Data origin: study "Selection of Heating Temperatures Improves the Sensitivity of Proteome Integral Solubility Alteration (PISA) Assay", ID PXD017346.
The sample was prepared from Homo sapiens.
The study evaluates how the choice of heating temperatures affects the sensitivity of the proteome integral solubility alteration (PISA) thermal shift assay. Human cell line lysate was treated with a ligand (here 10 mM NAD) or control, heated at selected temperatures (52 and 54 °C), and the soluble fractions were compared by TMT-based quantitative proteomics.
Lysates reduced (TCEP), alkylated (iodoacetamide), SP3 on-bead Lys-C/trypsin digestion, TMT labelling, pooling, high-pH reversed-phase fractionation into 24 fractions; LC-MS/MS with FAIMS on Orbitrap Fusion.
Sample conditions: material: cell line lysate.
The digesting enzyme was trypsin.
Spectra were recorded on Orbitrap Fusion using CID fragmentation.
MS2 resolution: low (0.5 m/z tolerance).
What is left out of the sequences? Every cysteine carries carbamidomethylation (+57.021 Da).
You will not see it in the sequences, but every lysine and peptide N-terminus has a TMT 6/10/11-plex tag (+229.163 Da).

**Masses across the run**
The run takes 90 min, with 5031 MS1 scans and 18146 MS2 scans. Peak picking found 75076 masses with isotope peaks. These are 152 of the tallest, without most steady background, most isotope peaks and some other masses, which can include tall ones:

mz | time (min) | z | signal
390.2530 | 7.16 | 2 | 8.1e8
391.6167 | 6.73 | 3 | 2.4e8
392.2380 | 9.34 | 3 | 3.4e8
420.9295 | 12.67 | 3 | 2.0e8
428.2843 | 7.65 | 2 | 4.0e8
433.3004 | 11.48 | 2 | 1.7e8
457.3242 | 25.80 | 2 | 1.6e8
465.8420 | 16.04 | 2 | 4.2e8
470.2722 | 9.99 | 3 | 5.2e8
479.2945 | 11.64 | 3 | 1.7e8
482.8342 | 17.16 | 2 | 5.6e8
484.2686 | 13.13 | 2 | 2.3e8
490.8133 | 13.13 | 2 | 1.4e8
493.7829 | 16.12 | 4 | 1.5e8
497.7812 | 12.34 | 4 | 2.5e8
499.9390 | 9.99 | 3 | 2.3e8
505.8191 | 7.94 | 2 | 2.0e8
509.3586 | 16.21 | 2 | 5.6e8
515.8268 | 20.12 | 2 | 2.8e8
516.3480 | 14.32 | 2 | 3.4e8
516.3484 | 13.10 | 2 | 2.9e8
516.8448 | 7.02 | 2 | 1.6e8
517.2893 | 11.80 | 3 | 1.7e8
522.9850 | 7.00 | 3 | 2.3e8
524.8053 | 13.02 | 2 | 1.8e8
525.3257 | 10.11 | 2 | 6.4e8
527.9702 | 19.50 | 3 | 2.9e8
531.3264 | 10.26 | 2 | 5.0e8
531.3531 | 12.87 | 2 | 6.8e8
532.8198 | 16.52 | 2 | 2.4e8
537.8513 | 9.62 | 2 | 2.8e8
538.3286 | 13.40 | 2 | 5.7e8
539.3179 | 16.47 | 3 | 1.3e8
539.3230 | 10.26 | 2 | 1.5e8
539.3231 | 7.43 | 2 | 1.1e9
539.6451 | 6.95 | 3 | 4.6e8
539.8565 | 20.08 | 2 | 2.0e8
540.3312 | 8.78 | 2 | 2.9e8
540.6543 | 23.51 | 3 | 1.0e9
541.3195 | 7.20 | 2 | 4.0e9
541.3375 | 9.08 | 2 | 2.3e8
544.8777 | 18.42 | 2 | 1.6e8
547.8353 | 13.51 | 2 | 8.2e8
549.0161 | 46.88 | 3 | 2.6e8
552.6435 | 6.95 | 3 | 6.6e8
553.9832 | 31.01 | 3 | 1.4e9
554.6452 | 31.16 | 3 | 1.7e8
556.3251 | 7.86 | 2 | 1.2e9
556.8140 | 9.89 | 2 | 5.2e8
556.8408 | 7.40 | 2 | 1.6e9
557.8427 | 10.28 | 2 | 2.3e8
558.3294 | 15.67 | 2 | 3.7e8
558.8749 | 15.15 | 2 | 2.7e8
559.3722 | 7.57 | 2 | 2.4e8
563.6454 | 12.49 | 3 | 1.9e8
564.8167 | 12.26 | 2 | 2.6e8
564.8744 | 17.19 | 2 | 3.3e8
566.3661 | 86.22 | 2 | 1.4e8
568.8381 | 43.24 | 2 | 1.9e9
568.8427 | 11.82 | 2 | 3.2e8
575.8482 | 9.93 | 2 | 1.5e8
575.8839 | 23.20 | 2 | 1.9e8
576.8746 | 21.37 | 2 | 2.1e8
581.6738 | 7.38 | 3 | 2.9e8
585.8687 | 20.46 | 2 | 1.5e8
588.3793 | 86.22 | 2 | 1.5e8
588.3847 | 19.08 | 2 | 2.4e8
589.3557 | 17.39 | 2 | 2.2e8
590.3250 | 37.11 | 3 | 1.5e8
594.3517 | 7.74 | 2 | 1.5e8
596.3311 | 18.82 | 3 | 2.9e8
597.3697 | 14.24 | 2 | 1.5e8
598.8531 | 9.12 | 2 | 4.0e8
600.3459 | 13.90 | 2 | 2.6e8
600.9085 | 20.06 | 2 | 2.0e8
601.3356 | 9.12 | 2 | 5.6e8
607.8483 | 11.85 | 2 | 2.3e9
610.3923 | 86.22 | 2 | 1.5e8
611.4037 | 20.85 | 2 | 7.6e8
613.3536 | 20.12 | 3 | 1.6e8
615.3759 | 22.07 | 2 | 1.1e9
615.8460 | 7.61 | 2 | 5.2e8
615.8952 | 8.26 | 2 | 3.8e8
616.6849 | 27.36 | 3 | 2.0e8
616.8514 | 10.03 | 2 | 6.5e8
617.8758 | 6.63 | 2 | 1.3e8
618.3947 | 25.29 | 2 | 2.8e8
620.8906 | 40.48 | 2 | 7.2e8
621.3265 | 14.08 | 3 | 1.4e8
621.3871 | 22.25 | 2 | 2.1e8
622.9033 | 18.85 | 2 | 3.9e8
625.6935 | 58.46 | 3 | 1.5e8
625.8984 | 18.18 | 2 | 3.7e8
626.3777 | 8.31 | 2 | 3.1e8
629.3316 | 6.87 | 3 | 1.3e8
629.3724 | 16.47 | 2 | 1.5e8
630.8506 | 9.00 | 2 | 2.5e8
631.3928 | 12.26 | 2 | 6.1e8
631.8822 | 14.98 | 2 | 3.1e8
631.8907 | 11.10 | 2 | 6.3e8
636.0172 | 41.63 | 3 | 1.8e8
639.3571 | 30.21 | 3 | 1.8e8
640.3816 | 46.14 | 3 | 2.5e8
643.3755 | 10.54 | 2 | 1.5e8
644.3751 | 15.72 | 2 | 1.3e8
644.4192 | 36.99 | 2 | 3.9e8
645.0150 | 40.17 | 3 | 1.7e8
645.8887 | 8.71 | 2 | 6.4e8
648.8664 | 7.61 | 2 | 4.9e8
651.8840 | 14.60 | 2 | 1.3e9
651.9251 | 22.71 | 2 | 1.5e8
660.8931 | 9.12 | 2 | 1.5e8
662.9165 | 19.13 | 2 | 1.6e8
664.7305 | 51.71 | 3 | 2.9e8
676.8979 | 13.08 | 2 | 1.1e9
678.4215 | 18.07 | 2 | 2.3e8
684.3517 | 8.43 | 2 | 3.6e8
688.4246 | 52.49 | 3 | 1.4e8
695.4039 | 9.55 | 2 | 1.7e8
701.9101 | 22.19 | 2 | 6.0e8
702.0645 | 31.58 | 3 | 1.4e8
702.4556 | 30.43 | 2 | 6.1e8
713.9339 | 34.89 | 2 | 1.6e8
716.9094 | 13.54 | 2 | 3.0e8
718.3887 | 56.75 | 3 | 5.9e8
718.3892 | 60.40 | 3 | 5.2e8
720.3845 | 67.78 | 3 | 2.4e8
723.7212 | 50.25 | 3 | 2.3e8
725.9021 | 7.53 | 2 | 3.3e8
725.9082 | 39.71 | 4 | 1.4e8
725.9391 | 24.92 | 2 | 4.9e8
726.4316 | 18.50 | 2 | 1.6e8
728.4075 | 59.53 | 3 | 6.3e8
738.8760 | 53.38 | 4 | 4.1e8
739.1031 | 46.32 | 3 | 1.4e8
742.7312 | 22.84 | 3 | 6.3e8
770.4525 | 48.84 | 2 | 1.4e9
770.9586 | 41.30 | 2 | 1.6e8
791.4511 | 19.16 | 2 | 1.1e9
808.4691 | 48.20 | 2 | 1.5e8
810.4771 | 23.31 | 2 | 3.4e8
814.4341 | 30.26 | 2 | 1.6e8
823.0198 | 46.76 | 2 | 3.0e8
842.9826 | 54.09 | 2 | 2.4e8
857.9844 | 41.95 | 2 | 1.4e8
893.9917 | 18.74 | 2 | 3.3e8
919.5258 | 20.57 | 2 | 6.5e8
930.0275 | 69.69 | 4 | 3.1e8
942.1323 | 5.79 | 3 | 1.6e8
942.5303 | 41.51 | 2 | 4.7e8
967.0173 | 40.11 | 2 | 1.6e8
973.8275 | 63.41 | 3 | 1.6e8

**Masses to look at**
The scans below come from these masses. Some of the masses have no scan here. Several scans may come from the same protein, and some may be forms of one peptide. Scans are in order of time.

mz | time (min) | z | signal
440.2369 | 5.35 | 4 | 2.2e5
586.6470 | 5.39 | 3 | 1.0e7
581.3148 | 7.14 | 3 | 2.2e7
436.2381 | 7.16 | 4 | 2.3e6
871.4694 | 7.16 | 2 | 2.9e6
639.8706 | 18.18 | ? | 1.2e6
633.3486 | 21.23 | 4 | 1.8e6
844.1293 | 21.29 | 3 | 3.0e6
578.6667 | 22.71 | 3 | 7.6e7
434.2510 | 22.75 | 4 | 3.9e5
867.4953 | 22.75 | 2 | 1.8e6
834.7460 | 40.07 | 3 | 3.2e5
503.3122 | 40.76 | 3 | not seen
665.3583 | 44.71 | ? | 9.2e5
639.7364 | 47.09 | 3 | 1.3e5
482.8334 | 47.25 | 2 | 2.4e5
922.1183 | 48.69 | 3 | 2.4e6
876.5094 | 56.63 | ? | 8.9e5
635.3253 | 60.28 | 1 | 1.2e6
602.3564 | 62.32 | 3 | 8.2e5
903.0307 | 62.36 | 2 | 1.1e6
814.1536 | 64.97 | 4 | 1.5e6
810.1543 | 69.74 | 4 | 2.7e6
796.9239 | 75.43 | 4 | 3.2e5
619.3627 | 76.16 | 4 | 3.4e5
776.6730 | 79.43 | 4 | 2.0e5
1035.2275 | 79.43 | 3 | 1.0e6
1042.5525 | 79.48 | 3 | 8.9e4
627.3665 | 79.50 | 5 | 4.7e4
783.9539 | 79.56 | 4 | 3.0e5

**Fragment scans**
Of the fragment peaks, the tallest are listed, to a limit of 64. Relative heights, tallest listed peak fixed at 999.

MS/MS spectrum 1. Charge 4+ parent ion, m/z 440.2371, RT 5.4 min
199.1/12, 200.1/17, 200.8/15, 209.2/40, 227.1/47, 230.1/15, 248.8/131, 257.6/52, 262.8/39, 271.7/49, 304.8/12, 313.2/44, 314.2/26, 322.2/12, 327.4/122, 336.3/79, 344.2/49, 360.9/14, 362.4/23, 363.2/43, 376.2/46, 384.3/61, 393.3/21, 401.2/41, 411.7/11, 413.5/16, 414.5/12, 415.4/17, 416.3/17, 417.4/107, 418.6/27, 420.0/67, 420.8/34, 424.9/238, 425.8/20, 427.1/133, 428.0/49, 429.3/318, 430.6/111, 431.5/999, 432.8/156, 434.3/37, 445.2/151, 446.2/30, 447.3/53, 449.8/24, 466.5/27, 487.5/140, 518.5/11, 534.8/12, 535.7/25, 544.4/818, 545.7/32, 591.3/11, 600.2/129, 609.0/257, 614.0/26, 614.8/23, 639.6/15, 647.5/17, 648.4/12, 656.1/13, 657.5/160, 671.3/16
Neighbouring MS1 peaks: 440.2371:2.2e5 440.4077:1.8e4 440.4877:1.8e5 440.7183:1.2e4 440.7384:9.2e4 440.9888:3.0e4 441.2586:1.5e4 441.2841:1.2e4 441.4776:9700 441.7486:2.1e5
Fragment annotation: {"376.2": "y1", "447.3": "y2", "430.6": "y5^2", "487.5": "y6^2", "544.4": "y7^2", "609.0": "y8^2", "657.5": "y9^2", "344.2": "b1", "445.2": "b2", "429.3": "y2-H2O", "427.1": "b2-H2O", "428.0": "b2-H2O isotope", "446.2": "b2 isotope"}
Putative peptide: NTPENLHEM[+15.9949]AK
Est. probability: 99%
Runners-up: none close

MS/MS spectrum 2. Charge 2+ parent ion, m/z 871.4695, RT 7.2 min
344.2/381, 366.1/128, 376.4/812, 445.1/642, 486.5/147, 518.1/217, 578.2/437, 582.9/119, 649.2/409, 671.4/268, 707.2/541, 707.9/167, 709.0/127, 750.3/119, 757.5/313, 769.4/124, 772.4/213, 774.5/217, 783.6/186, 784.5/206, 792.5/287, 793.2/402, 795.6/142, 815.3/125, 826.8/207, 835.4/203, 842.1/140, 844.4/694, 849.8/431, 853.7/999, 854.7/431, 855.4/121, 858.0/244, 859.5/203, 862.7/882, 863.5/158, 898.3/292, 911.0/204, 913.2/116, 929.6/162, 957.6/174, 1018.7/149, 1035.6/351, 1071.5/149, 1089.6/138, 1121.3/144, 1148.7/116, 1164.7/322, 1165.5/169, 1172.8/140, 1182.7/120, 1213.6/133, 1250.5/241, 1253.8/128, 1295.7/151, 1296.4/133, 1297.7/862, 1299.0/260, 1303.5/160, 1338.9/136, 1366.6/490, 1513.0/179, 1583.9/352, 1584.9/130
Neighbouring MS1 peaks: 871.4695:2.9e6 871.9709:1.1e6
Against scan 1, this peptide measures about 15.99 Da lighter. The peaks in common include that scan's b1, b2 and y1. Shifted by that mass, divided by the ion's charge: scan 1's y9^2 to 649.2.
Fragment annotation: {"376.4": "y1", "578.2": "y3", "707.2": "y4", "844.4": "y5", "957.6": "y6", "1071.5": "y7", "1297.7": "y9", "649.2": "y9^2", "344.2": "b1", "445.1": "b2", "671.4": "b4", "898.3": "b6", "1035.6": "b7", "1164.7": "b8", "582.9": "b8^2", "1295.7": "b9", "1366.6": "b10", "862.7": "parent-H2O^2"}
Putative peptide: NTPENLHEMAK
Est. probability: 99%
Runners-up: none close

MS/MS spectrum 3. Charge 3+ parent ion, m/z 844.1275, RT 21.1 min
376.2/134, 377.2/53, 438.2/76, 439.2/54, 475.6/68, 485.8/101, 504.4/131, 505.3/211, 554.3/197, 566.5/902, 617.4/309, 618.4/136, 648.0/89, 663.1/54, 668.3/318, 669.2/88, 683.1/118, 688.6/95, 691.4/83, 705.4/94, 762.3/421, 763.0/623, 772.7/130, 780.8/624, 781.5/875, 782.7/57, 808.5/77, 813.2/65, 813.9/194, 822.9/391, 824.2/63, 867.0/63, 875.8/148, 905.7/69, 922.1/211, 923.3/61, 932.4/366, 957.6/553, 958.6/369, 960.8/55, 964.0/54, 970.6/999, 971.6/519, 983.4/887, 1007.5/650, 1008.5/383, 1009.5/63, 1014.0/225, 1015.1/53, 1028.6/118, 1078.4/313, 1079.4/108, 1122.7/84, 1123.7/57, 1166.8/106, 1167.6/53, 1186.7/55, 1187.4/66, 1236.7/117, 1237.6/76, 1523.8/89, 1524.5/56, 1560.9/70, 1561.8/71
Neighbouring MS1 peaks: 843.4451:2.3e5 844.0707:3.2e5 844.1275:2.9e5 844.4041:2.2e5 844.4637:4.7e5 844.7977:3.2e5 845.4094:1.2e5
Fragment annotation: {"376.2": "y1", "505.3": "y2", "668.3": "y3", "781.5": "y4", "1007.5": "y6", "504.4": "y6^2", "1122.7": "y7", "1236.7": "y8", "683.1": "y9^2", "1560.9": "y11", "780.8": "y11^2", "983.4": "y15^2", "438.2": "b2", "566.5": "b3", "970.6": "b7", "485.8": "b7^2", "1166.8": "b9", "648.0": "b10^2", "1523.8": "b12", "762.3": "b12^2", "875.8": "b14^2", "932.4": "b15^2", "1014.0": "b16^2", "1078.4": "b17^2", "669.2": "y3 isotope", "971.6": "b7 isotope", "1008.5": "y6 isotope", "1123.7": "y7 isotope", "1167.6": "b9 isotope", "1237.6": "y8 isotope", "1561.8": "y11 isotope"}
Putative peptide: HAQPPPIPVQNDPELYEK
Est. probability: 99%
Runners-up: none close

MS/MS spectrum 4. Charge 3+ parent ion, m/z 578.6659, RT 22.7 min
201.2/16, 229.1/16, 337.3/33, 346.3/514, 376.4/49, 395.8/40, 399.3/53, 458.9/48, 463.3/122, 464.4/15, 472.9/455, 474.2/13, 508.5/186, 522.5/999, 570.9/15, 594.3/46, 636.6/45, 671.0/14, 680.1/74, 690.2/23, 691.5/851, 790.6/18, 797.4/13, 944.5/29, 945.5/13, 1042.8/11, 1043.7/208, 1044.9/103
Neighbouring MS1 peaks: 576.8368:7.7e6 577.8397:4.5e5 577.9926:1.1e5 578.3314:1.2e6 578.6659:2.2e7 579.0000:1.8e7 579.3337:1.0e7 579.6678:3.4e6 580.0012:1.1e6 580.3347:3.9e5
Fragment annotation: {"376.4": "y1", "463.3": "y2", "594.3": "y3", "691.5": "y4", "346.3": "y4^2", "790.6": "y5", "395.8": "y5^2", "797.4": "b5", "399.3": "b5^2", "944.5": "b6", "472.9": "b6^2", "1043.7": "b7", "522.5": "b7^2", "680.1": "b10^2", "945.5": "b6 isotope", "1044.9": "b7 isotope"}
Putative peptide: PHVAYFVPMSK
Est. probability: 99%
Runners-up: none close

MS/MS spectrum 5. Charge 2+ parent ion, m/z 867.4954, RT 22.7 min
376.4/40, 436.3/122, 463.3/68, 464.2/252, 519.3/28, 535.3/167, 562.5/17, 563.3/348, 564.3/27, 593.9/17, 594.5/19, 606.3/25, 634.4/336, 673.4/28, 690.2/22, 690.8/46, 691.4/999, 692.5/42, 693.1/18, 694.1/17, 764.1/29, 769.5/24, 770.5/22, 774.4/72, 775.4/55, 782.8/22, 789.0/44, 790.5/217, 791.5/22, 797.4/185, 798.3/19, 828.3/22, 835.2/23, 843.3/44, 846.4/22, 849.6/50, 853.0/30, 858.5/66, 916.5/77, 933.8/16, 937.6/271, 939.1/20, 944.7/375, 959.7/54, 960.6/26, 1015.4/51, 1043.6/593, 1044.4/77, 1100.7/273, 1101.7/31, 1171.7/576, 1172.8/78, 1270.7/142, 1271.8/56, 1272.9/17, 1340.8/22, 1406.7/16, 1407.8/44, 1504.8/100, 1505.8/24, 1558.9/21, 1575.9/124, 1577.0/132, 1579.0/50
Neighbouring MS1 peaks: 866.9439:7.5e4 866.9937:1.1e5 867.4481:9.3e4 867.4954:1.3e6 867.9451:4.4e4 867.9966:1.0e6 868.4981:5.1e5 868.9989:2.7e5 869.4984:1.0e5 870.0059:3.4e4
Same neutral mass as scan 4, in a different charge state and at about the same time. The peaks in common include that scan's b5, b6, b7, y1, y2, y3, y4 and y5.
Fragment annotation: {"376.4": "y1", "463.3": "y2", "594.5": "y3", "691.4": "y4", "790.5": "y5", "937.6": "y6", "1100.7": "y7", "1171.7": "y8", "1270.7": "y9", "1407.8": "y10", "464.2": "b2", "563.3": "b3", "634.4": "b4", "797.4": "b5", "944.7": "b6", "1043.6": "b7", "673.4": "y4-H2O", "1340.8": "b10-H2O", "436.3": "a2", "535.3": "a3", "606.3": "a4", "769.5": "a5", "916.5": "a6", "858.5": "parent-H2O^2", "564.3": "b3 isotope", "692.5": "y4 isotope", "791.5": "y5 isotope", "798.3": "b5 isotope", "1044.4": "b7 isotope", "1101.7": "y7 isotope", "1172.8": "y8 isotope"}
Putative peptide: PHVAYFVPMSK
Est. probability: 99%
Runners-up: none close

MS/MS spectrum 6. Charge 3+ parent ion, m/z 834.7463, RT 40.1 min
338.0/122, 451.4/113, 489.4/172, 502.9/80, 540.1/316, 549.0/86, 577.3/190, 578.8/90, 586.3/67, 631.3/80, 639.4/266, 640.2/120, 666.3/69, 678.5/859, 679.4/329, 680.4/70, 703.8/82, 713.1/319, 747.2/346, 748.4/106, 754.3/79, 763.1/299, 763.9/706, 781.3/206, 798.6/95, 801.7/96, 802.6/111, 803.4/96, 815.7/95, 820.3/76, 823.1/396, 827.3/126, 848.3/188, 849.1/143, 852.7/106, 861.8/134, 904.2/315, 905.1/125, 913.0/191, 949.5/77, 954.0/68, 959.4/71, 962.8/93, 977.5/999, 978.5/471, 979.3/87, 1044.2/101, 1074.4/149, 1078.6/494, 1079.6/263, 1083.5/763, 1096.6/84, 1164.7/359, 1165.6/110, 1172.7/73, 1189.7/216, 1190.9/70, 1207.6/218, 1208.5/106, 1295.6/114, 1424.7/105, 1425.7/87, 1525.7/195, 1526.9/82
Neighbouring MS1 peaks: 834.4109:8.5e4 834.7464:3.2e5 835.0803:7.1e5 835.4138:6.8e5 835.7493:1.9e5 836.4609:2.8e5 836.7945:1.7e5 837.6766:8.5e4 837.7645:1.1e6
Fragment annotation: {"338.0": "y2", "666.3": "y5", "781.3": "y6", "977.5": "y8", "489.4": "y8^2", "1078.6": "y9", "540.1": "y9^2", "1207.6": "y10", "913.0": "y15^2", "577.3": "b3", "678.5": "b4", "1295.6": "b9", "1424.7": "b10", "713.1": "b10^2", "1525.7": "b11", "861.8": "b13^2", "1083.5": "b17^2", "1164.7": "b18^2", "959.4": "y8-H2O", "639.4": "b9-H2O^2", "754.3": "b11-H2O^2", "852.7": "b13-H2O^2", "679.4": "b4 isotope", "978.5": "y8 isotope", "1079.6": "y9 isotope", "1208.5": "y10 isotope", "1425.7": "b10 isotope"}
Putative peptide: SFLTPCCSLETPVDSQLYR
Est. probability: 99%
Runners-up: none close

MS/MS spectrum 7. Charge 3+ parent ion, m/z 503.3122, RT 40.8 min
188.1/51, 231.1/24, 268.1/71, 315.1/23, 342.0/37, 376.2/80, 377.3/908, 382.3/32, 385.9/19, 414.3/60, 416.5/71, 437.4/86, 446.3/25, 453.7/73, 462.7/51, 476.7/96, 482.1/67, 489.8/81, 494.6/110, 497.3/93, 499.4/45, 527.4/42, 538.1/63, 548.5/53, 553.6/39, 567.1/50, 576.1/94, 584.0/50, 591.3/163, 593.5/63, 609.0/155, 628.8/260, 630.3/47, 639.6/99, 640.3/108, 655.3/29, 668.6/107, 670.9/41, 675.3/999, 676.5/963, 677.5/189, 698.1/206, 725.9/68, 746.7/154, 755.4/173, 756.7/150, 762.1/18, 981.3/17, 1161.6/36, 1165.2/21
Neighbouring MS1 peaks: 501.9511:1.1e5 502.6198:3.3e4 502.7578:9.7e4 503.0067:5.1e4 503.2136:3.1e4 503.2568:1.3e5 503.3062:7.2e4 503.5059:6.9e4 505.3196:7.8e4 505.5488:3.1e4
Fragment annotation: -
Putative peptide: unidentified

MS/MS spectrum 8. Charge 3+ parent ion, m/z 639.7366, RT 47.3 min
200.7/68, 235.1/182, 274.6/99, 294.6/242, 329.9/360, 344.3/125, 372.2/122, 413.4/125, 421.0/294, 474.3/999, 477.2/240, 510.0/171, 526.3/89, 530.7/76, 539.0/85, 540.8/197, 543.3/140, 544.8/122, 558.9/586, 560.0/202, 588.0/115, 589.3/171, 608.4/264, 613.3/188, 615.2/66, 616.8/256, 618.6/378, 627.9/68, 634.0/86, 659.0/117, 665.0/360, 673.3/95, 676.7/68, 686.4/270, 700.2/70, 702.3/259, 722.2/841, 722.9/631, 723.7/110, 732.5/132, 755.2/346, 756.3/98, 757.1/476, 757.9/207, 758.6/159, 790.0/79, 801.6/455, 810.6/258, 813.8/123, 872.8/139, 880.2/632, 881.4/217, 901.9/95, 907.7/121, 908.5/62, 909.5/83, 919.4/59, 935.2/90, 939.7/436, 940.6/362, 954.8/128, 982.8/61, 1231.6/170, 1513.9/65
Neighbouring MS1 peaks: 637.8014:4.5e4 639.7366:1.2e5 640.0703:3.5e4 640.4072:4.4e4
Fragment annotation: {"474.3": "y4", "589.3": "y5", "702.3": "y6", "801.6": "y7", "1231.6": "y11", "616.8": "y11^2", "686.4": "b2", "421.0": "b4^2", "477.2": "b5^2", "558.9": "b6^2", "608.4": "b7^2", "665.0": "b8^2", "722.2": "b9^2", "1513.9": "b10-NH3", "757.1": "b10-H2O^2", "634.0": "parent-H2O^3"}
Putative peptide: KVPGLYVIDSIVR
Est. probability: 99%
Runners-up: none close

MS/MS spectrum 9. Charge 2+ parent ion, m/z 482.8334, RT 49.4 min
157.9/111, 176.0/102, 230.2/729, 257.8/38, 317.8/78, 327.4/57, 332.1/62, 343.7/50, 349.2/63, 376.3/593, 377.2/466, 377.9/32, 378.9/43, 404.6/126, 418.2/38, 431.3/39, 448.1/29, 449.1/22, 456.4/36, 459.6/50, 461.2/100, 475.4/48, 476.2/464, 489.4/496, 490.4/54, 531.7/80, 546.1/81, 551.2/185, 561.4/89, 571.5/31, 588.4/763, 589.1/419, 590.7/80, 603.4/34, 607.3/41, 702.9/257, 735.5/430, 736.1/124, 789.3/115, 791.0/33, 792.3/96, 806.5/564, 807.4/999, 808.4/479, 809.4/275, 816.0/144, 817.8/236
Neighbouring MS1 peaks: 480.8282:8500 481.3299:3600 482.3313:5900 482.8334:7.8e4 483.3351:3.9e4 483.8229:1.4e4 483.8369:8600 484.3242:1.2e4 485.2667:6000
Fragment annotation: -
Putative peptide: no reliable match

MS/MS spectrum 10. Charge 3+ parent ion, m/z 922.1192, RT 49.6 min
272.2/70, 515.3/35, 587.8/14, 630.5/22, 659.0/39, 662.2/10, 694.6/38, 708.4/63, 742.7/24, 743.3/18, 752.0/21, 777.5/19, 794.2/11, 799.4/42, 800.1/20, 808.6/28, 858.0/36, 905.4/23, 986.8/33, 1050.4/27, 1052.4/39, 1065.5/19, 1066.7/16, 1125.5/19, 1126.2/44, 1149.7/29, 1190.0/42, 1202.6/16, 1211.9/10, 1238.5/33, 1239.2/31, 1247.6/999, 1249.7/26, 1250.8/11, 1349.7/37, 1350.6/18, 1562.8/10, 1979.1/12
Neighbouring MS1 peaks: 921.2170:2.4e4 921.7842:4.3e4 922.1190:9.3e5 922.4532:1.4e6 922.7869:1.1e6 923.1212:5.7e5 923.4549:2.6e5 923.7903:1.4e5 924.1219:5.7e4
Fragment annotation: {"272.2": "y2", "1050.4": "y8", "1149.7": "y9", "1349.7": "y11", "1562.8": "y14", "777.5": "b5", "905.4": "b6", "1065.5": "b7", "1202.6": "b8", "630.5": "b9^2", "659.0": "b10^2", "708.4": "b11^2", "752.0": "b12^2", "808.6": "b13^2", "858.0": "b14^2", "986.8": "b16^2", "1052.4": "b17^2", "1190.0": "b19^2", "1247.6": "b20^2", "799.4": "b13-H2O^2", "1066.7": "b7 isotope", "1350.6": "y11 isotope"}
Putative peptide: IGDYVQCHGGVSLVEQMFQDPR
Est. probability: 99%
Runners-up: none close

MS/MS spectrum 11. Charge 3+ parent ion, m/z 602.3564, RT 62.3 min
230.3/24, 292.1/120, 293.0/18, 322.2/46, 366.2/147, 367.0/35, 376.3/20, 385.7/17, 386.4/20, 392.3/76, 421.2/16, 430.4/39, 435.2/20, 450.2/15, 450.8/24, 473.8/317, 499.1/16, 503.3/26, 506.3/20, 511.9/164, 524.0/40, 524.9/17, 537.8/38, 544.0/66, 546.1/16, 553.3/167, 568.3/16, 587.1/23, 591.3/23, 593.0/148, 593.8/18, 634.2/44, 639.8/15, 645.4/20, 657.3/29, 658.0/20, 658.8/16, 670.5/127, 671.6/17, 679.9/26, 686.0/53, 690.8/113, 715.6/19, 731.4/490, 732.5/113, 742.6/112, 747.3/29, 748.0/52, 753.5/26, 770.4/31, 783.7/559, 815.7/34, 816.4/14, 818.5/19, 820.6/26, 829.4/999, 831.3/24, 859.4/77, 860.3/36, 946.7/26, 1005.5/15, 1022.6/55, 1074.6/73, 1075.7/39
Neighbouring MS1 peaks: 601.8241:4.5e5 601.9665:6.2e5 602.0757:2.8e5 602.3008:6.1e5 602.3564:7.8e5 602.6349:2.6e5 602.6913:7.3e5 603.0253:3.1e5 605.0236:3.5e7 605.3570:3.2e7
Fragment annotation: {"322.2": "y2", "731.4": "y6", "366.2": "y6^2", "859.4": "y7", "430.4": "y7^2", "1022.6": "y8", "511.9": "y8^2", "670.5": "b4", "783.7": "b5", "946.7": "b6", "473.8": "b6^2", "1074.6": "b7", "537.8": "b7^2", "686.0": "b10^2", "742.6": "b11^2", "671.6": "b4 isotope", "732.5": "y6 isotope", "860.3": "y7 isotope", "1075.7": "b7 isotope"}
Putative peptide: VLDIIYQPQAIFR
Est. probability: 99%
Runners-up: none close

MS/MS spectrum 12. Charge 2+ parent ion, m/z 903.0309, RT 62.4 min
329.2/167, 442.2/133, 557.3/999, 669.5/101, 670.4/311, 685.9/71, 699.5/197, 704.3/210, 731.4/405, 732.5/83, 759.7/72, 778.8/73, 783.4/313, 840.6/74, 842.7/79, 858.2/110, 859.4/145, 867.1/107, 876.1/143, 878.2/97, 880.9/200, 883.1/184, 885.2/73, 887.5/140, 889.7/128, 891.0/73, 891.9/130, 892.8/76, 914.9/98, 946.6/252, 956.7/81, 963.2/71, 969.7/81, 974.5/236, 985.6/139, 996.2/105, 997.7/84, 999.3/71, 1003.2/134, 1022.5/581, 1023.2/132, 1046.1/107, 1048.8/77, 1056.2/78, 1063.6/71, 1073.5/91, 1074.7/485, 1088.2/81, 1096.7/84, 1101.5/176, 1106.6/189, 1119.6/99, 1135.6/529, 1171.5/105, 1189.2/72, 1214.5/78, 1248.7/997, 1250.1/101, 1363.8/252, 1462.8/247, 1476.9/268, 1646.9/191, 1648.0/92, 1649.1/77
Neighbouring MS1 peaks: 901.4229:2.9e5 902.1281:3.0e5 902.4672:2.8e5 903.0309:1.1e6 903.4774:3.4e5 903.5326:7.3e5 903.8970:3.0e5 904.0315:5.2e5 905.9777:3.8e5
The same neutral mass as scan 11, at another charge and at about the same time. The peaks in common include that scan's b4, b5, b6, b7, y6, y7 and y8.
Fragment annotation: {"731.4": "y6", "859.4": "y7", "1022.5": "y8", "1135.6": "y9", "1248.7": "y10", "1363.8": "y11", "1476.9": "y12", "329.2": "b1", "442.2": "b2", "557.3": "b3", "670.4": "b4", "783.4": "b5", "946.6": "b6", "1074.7": "b7", "1171.5": "b8", "732.5": "y6 isotope"}
Putative peptide: VLDIIYQPQAIFR
Est. probability: 99%
Runners-up: none close

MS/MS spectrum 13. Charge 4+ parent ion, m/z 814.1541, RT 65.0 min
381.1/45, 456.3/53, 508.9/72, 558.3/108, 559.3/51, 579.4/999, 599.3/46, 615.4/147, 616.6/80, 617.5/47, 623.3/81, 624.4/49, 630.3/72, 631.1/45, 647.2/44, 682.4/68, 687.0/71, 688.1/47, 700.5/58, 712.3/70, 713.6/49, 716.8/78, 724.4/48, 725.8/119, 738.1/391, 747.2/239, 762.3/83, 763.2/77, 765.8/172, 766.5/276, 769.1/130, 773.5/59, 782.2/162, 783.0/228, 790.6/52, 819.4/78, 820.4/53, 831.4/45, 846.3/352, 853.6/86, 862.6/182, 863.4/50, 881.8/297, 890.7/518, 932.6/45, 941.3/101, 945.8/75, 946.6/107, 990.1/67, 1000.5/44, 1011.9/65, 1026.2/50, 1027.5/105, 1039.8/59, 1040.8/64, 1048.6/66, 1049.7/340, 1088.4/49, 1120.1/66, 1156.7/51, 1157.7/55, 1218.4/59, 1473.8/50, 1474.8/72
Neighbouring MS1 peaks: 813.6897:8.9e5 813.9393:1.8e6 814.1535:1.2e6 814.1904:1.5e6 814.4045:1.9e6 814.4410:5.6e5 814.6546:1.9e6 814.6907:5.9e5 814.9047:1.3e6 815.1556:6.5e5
Fragment annotation: {"558.3": "y5", "615.4": "y6", "762.3": "y7", "819.4": "y8", "932.6": "y9", "765.8": "y15^2", "846.3": "y16^2", "881.8": "y17^2", "456.3": "b2", "773.5": "b5", "747.2": "b12^2", "862.6": "b14^2", "853.6": "b14-H2O^2", "559.3": "y5 isotope", "820.4": "y8 isotope"}
Putative peptide: IIM[+15.9949]IGDGATDMEACPPADAFIGFGGNVIR
Est. probability: 80%
Runners-up: IIMIGDGATDM[+15.9949]EACPPADAFIGFGGNVIR (5%)
Localization is not certain.

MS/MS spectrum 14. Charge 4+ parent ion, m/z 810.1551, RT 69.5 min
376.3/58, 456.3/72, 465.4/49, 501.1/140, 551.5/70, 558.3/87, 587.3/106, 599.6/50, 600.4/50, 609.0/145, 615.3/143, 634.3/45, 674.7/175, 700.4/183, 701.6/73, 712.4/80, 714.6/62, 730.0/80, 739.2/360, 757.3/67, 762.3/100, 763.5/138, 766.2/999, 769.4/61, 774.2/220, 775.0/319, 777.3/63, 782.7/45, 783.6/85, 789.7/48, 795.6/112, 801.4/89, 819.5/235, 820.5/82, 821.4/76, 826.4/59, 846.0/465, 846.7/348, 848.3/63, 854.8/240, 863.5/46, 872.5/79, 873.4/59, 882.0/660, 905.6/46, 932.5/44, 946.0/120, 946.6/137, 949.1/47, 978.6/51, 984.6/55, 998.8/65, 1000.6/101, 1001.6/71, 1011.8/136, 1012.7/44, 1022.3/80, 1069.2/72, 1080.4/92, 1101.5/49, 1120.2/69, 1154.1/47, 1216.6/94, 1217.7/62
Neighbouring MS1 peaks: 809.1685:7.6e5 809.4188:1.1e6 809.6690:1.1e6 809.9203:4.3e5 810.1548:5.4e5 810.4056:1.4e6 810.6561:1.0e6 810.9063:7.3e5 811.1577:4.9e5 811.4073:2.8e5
Fragment annotation: {"558.3": "y5", "615.3": "y6", "762.3": "y7", "819.5": "y8", "932.5": "y9", "766.2": "y15^2", "846.0": "y16^2", "946.0": "y18^2", "1011.8": "y19^2", "456.3": "b2", "587.3": "b3", "700.4": "b4", "872.5": "b6", "1000.6": "b8", "1101.5": "b9", "1216.6": "b10", "609.0": "b10^2", "854.8": "b14^2", "1080.4": "b19^2", "801.4": "y8-H2O", "701.6": "b4 isotope", "820.5": "y8 isotope", "1001.6": "b8 isotope", "1217.7": "b10 isotope"}
Putative peptide: IIMIGDGATDMEACPPADAFIGFGGNVIR
Est. probability: 99%
Runners-up: none close

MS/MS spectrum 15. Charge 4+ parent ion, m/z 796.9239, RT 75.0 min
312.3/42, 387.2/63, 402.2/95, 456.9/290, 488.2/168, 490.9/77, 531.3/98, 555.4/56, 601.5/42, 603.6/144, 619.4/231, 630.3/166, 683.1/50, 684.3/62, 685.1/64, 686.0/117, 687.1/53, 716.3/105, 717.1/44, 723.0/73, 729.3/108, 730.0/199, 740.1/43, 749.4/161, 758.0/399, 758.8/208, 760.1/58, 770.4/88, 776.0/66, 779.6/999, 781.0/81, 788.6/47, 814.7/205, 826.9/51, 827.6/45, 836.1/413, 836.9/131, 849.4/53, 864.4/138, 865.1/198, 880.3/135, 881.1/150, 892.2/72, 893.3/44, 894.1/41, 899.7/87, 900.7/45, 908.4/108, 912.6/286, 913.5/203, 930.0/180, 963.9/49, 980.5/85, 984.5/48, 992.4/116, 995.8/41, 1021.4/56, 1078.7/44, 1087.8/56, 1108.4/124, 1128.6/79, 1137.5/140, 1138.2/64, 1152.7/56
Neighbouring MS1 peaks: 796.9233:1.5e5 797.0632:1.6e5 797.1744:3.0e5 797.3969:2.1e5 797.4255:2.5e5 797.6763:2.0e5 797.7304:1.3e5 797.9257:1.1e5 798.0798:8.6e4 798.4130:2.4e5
Fragment annotation: {"387.2": "y3", "488.2": "y4", "601.5": "y5", "716.3": "y6", "912.6": "y8", "456.9": "y8^2", "686.0": "y12^2", "729.3": "y13^2", "758.0": "y14^2", "814.7": "y15^2", "992.4": "y19^2", "555.4": "b3", "779.6": "b12^2", "836.1": "b13^2", "864.4": "b14^2", "908.4": "b15^2", "1137.5": "b19^2", "1078.7": "b18-H2O^2", "717.1": "y6 isotope", "913.5": "y8 isotope"}
Putative peptide: LLVQFQDEGGQLLGSPFDVPVDITPDR
Est. probability: 99%
Runners-up: none close

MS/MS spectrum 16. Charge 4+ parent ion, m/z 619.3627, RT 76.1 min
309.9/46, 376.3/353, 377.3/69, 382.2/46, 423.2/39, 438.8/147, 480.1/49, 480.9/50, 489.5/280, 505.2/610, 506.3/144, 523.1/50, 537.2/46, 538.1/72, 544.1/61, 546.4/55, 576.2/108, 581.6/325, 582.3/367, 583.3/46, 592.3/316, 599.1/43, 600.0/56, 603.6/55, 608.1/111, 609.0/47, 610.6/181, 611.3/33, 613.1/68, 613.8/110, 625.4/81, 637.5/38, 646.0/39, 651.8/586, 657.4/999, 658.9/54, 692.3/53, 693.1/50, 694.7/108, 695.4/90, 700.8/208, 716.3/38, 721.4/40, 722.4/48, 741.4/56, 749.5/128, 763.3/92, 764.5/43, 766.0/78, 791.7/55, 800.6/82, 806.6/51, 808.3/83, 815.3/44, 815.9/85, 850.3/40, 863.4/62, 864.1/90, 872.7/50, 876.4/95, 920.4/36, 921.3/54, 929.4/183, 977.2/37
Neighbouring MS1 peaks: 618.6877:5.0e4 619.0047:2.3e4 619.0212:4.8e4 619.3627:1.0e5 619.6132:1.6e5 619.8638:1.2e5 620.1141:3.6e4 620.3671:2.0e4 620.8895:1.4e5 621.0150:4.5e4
Fragment annotation: {"376.3": "y1", "505.2": "y2", "613.8": "y9^2", "692.3": "y11^2", "749.5": "y12^2", "763.3": "b5", "876.4": "b6", "438.8": "b6^2", "489.5": "b7^2", "581.6": "b9^2", "625.4": "b10^2", "815.9": "b14^2", "929.4": "b16^2", "377.3": "y1 isotope", "506.3": "y2 isotope", "764.5": "b5 isotope"}
Putative peptide: DFASILTNASPLAVNLLEK
Est. probability: 99%
Runners-up: none close

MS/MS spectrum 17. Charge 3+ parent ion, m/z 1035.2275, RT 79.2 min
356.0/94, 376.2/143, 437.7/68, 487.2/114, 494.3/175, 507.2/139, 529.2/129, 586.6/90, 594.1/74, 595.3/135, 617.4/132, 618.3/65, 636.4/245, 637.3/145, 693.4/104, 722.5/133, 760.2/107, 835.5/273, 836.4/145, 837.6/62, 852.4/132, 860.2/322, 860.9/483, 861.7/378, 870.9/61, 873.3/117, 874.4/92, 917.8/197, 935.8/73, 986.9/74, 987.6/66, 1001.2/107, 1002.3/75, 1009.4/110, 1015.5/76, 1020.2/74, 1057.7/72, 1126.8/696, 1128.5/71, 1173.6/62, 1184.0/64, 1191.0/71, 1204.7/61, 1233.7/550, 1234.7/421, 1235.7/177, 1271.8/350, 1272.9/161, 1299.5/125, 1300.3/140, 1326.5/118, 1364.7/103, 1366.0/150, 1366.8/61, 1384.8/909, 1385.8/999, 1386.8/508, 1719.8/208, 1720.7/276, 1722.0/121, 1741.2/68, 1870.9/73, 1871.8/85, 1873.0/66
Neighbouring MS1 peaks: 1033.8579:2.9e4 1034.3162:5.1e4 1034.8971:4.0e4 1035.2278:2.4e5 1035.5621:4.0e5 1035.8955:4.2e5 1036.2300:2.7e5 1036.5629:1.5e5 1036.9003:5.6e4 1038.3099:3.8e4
Fragment annotation: {"376.2": "y1", "507.2": "y2", "722.5": "y4", "835.5": "y5", "1233.7": "y9", "617.4": "y9^2", "1719.8": "y13", "860.9": "y13^2", "873.3": "b6", "1057.7": "b8", "1271.8": "b10", "636.4": "b10^2", "1384.8": "b11", "870.9": "b14^2", "1870.9": "b15", "1299.5": "b22^2", "1364.7": "y10 or b23^2", "836.4": "y5 isotope", "1234.7": "y9 isotope", "1272.9": "b10 isotope", "1720.7": "y13 isotope", "1871.8": "b15 isotope"}
Putative peptide: TDSINILADVLPEEMPTTVLQSMK
Est. probability: 99%
Runners-up: none close

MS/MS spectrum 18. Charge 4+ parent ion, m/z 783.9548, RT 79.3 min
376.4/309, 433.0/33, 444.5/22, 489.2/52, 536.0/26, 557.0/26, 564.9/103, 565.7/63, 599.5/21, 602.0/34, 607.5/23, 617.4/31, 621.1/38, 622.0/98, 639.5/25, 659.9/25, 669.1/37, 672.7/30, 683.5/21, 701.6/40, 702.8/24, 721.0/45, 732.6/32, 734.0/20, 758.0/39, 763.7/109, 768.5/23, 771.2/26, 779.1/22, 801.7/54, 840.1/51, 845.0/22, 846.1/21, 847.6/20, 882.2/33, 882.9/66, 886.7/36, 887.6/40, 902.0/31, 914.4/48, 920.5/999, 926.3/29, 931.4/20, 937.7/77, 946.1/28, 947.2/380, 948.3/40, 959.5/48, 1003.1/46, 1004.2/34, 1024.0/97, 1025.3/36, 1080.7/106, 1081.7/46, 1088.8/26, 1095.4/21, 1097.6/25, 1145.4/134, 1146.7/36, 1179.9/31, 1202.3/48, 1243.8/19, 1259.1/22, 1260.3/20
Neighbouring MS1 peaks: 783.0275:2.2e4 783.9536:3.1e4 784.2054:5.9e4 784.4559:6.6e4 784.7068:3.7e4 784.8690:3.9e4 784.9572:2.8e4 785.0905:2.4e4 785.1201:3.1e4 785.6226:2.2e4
Fragment annotation: {"376.4": "y1", "732.6": "y4", "1003.1": "y15^2", "701.6": "b5", "887.6": "b7", "564.9": "b9^2", "1024.0": "b17^2", "683.5": "b5-H2O"}
Putative peptide: TISAVGEQLLPTVEHLQLELDQLK
Est. probability: 99%
Runners-up: none close

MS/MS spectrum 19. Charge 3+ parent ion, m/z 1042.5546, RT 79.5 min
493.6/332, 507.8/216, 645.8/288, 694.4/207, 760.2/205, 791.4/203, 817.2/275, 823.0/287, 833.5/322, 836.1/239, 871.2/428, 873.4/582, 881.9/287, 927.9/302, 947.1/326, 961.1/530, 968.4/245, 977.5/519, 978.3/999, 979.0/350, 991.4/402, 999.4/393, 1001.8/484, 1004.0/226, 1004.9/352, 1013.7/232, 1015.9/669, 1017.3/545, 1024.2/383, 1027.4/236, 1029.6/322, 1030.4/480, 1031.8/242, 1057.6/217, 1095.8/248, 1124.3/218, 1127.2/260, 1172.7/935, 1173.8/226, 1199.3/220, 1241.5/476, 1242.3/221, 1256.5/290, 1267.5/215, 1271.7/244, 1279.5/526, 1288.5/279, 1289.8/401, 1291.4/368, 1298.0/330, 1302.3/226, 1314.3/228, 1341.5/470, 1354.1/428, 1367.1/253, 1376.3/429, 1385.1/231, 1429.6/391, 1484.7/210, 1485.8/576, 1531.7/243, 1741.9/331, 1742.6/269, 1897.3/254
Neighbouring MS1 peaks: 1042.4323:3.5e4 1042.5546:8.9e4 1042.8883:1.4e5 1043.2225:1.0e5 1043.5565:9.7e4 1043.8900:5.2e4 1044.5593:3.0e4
Fragment annotation: {"823.0": "y12^2", "1741.9": "y13", "927.9": "y14^2", "977.5": "y15^2", "1127.2": "y18^2", "760.2": "b5", "873.4": "b6", "1057.6": "b8", "1172.7": "b9", "1271.7": "b10", "817.2": "b13^2", "881.9": "b14^2", "947.1": "b15^2", "1173.8": "b9 isotope"}
Putative peptide: TDSINILADVLPEEMPTTVLQSMK + a sodium ion in place of a proton (+21.982 Da) (site open)
Est. probability: 40%
Runners-up: none close

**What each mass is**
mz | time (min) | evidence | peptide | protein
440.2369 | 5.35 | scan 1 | NTPENLHEM[+15.9949]AK | LACTB2
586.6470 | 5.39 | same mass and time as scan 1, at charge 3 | NTPENLHEM[+15.9949]AK | LACTB2
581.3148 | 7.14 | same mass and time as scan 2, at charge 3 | NTPENLHEMAK | LACTB2
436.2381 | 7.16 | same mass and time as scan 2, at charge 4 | NTPENLHEMAK | LACTB2
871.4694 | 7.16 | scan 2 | NTPENLHEMAK | LACTB2
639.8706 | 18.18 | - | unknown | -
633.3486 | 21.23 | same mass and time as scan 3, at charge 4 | HAQPPPIPVQNDPELYEK | SCAF8
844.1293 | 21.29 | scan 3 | HAQPPPIPVQNDPELYEK | SCAF8
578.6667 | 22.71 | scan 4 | PHVAYFVPMSK | YARS1
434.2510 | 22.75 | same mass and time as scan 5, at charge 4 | PHVAYFVPMSK | YARS1
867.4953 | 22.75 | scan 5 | PHVAYFVPMSK | YARS1
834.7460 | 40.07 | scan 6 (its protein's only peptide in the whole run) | SFLTPCCSLETPVDSQLYR | FASTKD3 (rests on one peptide)
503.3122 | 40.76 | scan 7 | unknown | -
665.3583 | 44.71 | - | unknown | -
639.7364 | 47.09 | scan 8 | KVPGLYVIDSIVR | SCAF8 (or a close relative)
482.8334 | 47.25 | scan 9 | unknown | -
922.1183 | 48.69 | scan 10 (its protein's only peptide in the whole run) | IGDYVQCHGGVSLVEQMFQDPR | HARS2 (rests on one peptide)
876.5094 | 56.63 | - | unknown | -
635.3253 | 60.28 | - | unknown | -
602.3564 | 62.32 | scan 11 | VLDIIYQPQAIFR | NLE1
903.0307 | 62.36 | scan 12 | VLDIIYQPQAIFR | NLE1
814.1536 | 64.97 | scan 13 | IIM[+15.9949]IGDGATDMEACPPADAFIGFGGNVIR (site uncertain) | PSPH
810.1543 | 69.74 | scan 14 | IIMIGDGATDMEACPPADAFIGFGGNVIR | PSPH
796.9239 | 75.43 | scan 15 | LLVQFQDEGGQLLGSPFDVPVDITPDR | NLE1
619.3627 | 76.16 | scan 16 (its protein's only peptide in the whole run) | DFASILTNASPLAVNLLEK | MAPK12 (rests on one peptide)
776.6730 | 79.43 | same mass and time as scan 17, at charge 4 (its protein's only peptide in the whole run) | TDSINILADVLPEEMPTTVLQSMK | STRIP1 (rests on one peptide)
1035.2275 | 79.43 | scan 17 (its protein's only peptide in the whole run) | TDSINILADVLPEEMPTTVLQSMK | STRIP1 (rests on one peptide)
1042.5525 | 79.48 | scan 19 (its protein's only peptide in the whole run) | TDSINILADVLPEEMPTTVLQSMK plus a sodium ion in place of a proton (+21.982 Da), site not determined (only a guess) | STRIP1, if the peptide is right (rests on one peptide)
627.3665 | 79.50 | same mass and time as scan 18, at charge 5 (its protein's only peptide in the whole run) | TISAVGEQLLPTVEHLQLELDQLK | SUN1 (rests on one peptide)
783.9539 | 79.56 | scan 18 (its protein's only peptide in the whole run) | TISAVGEQLLPTVEHLQLELDQLK | SUN1 (rests on one peptide)

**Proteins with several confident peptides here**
- Scans 3 and 8: 2 peptides of SR-related and CTD-associated factor 8 (SCAF8, Q9UPN6). These scans cover residues 59-71 and 1222-1239 of its 1271 residues. 1 of the peptides could also come from a close relative.
- Scans 11, 12 and 15: 2 peptides of Notchless protein homolog 1 (NLE1, Q9NVX2). These scans cover residues 17-43 and 87-99 of its 485 residues.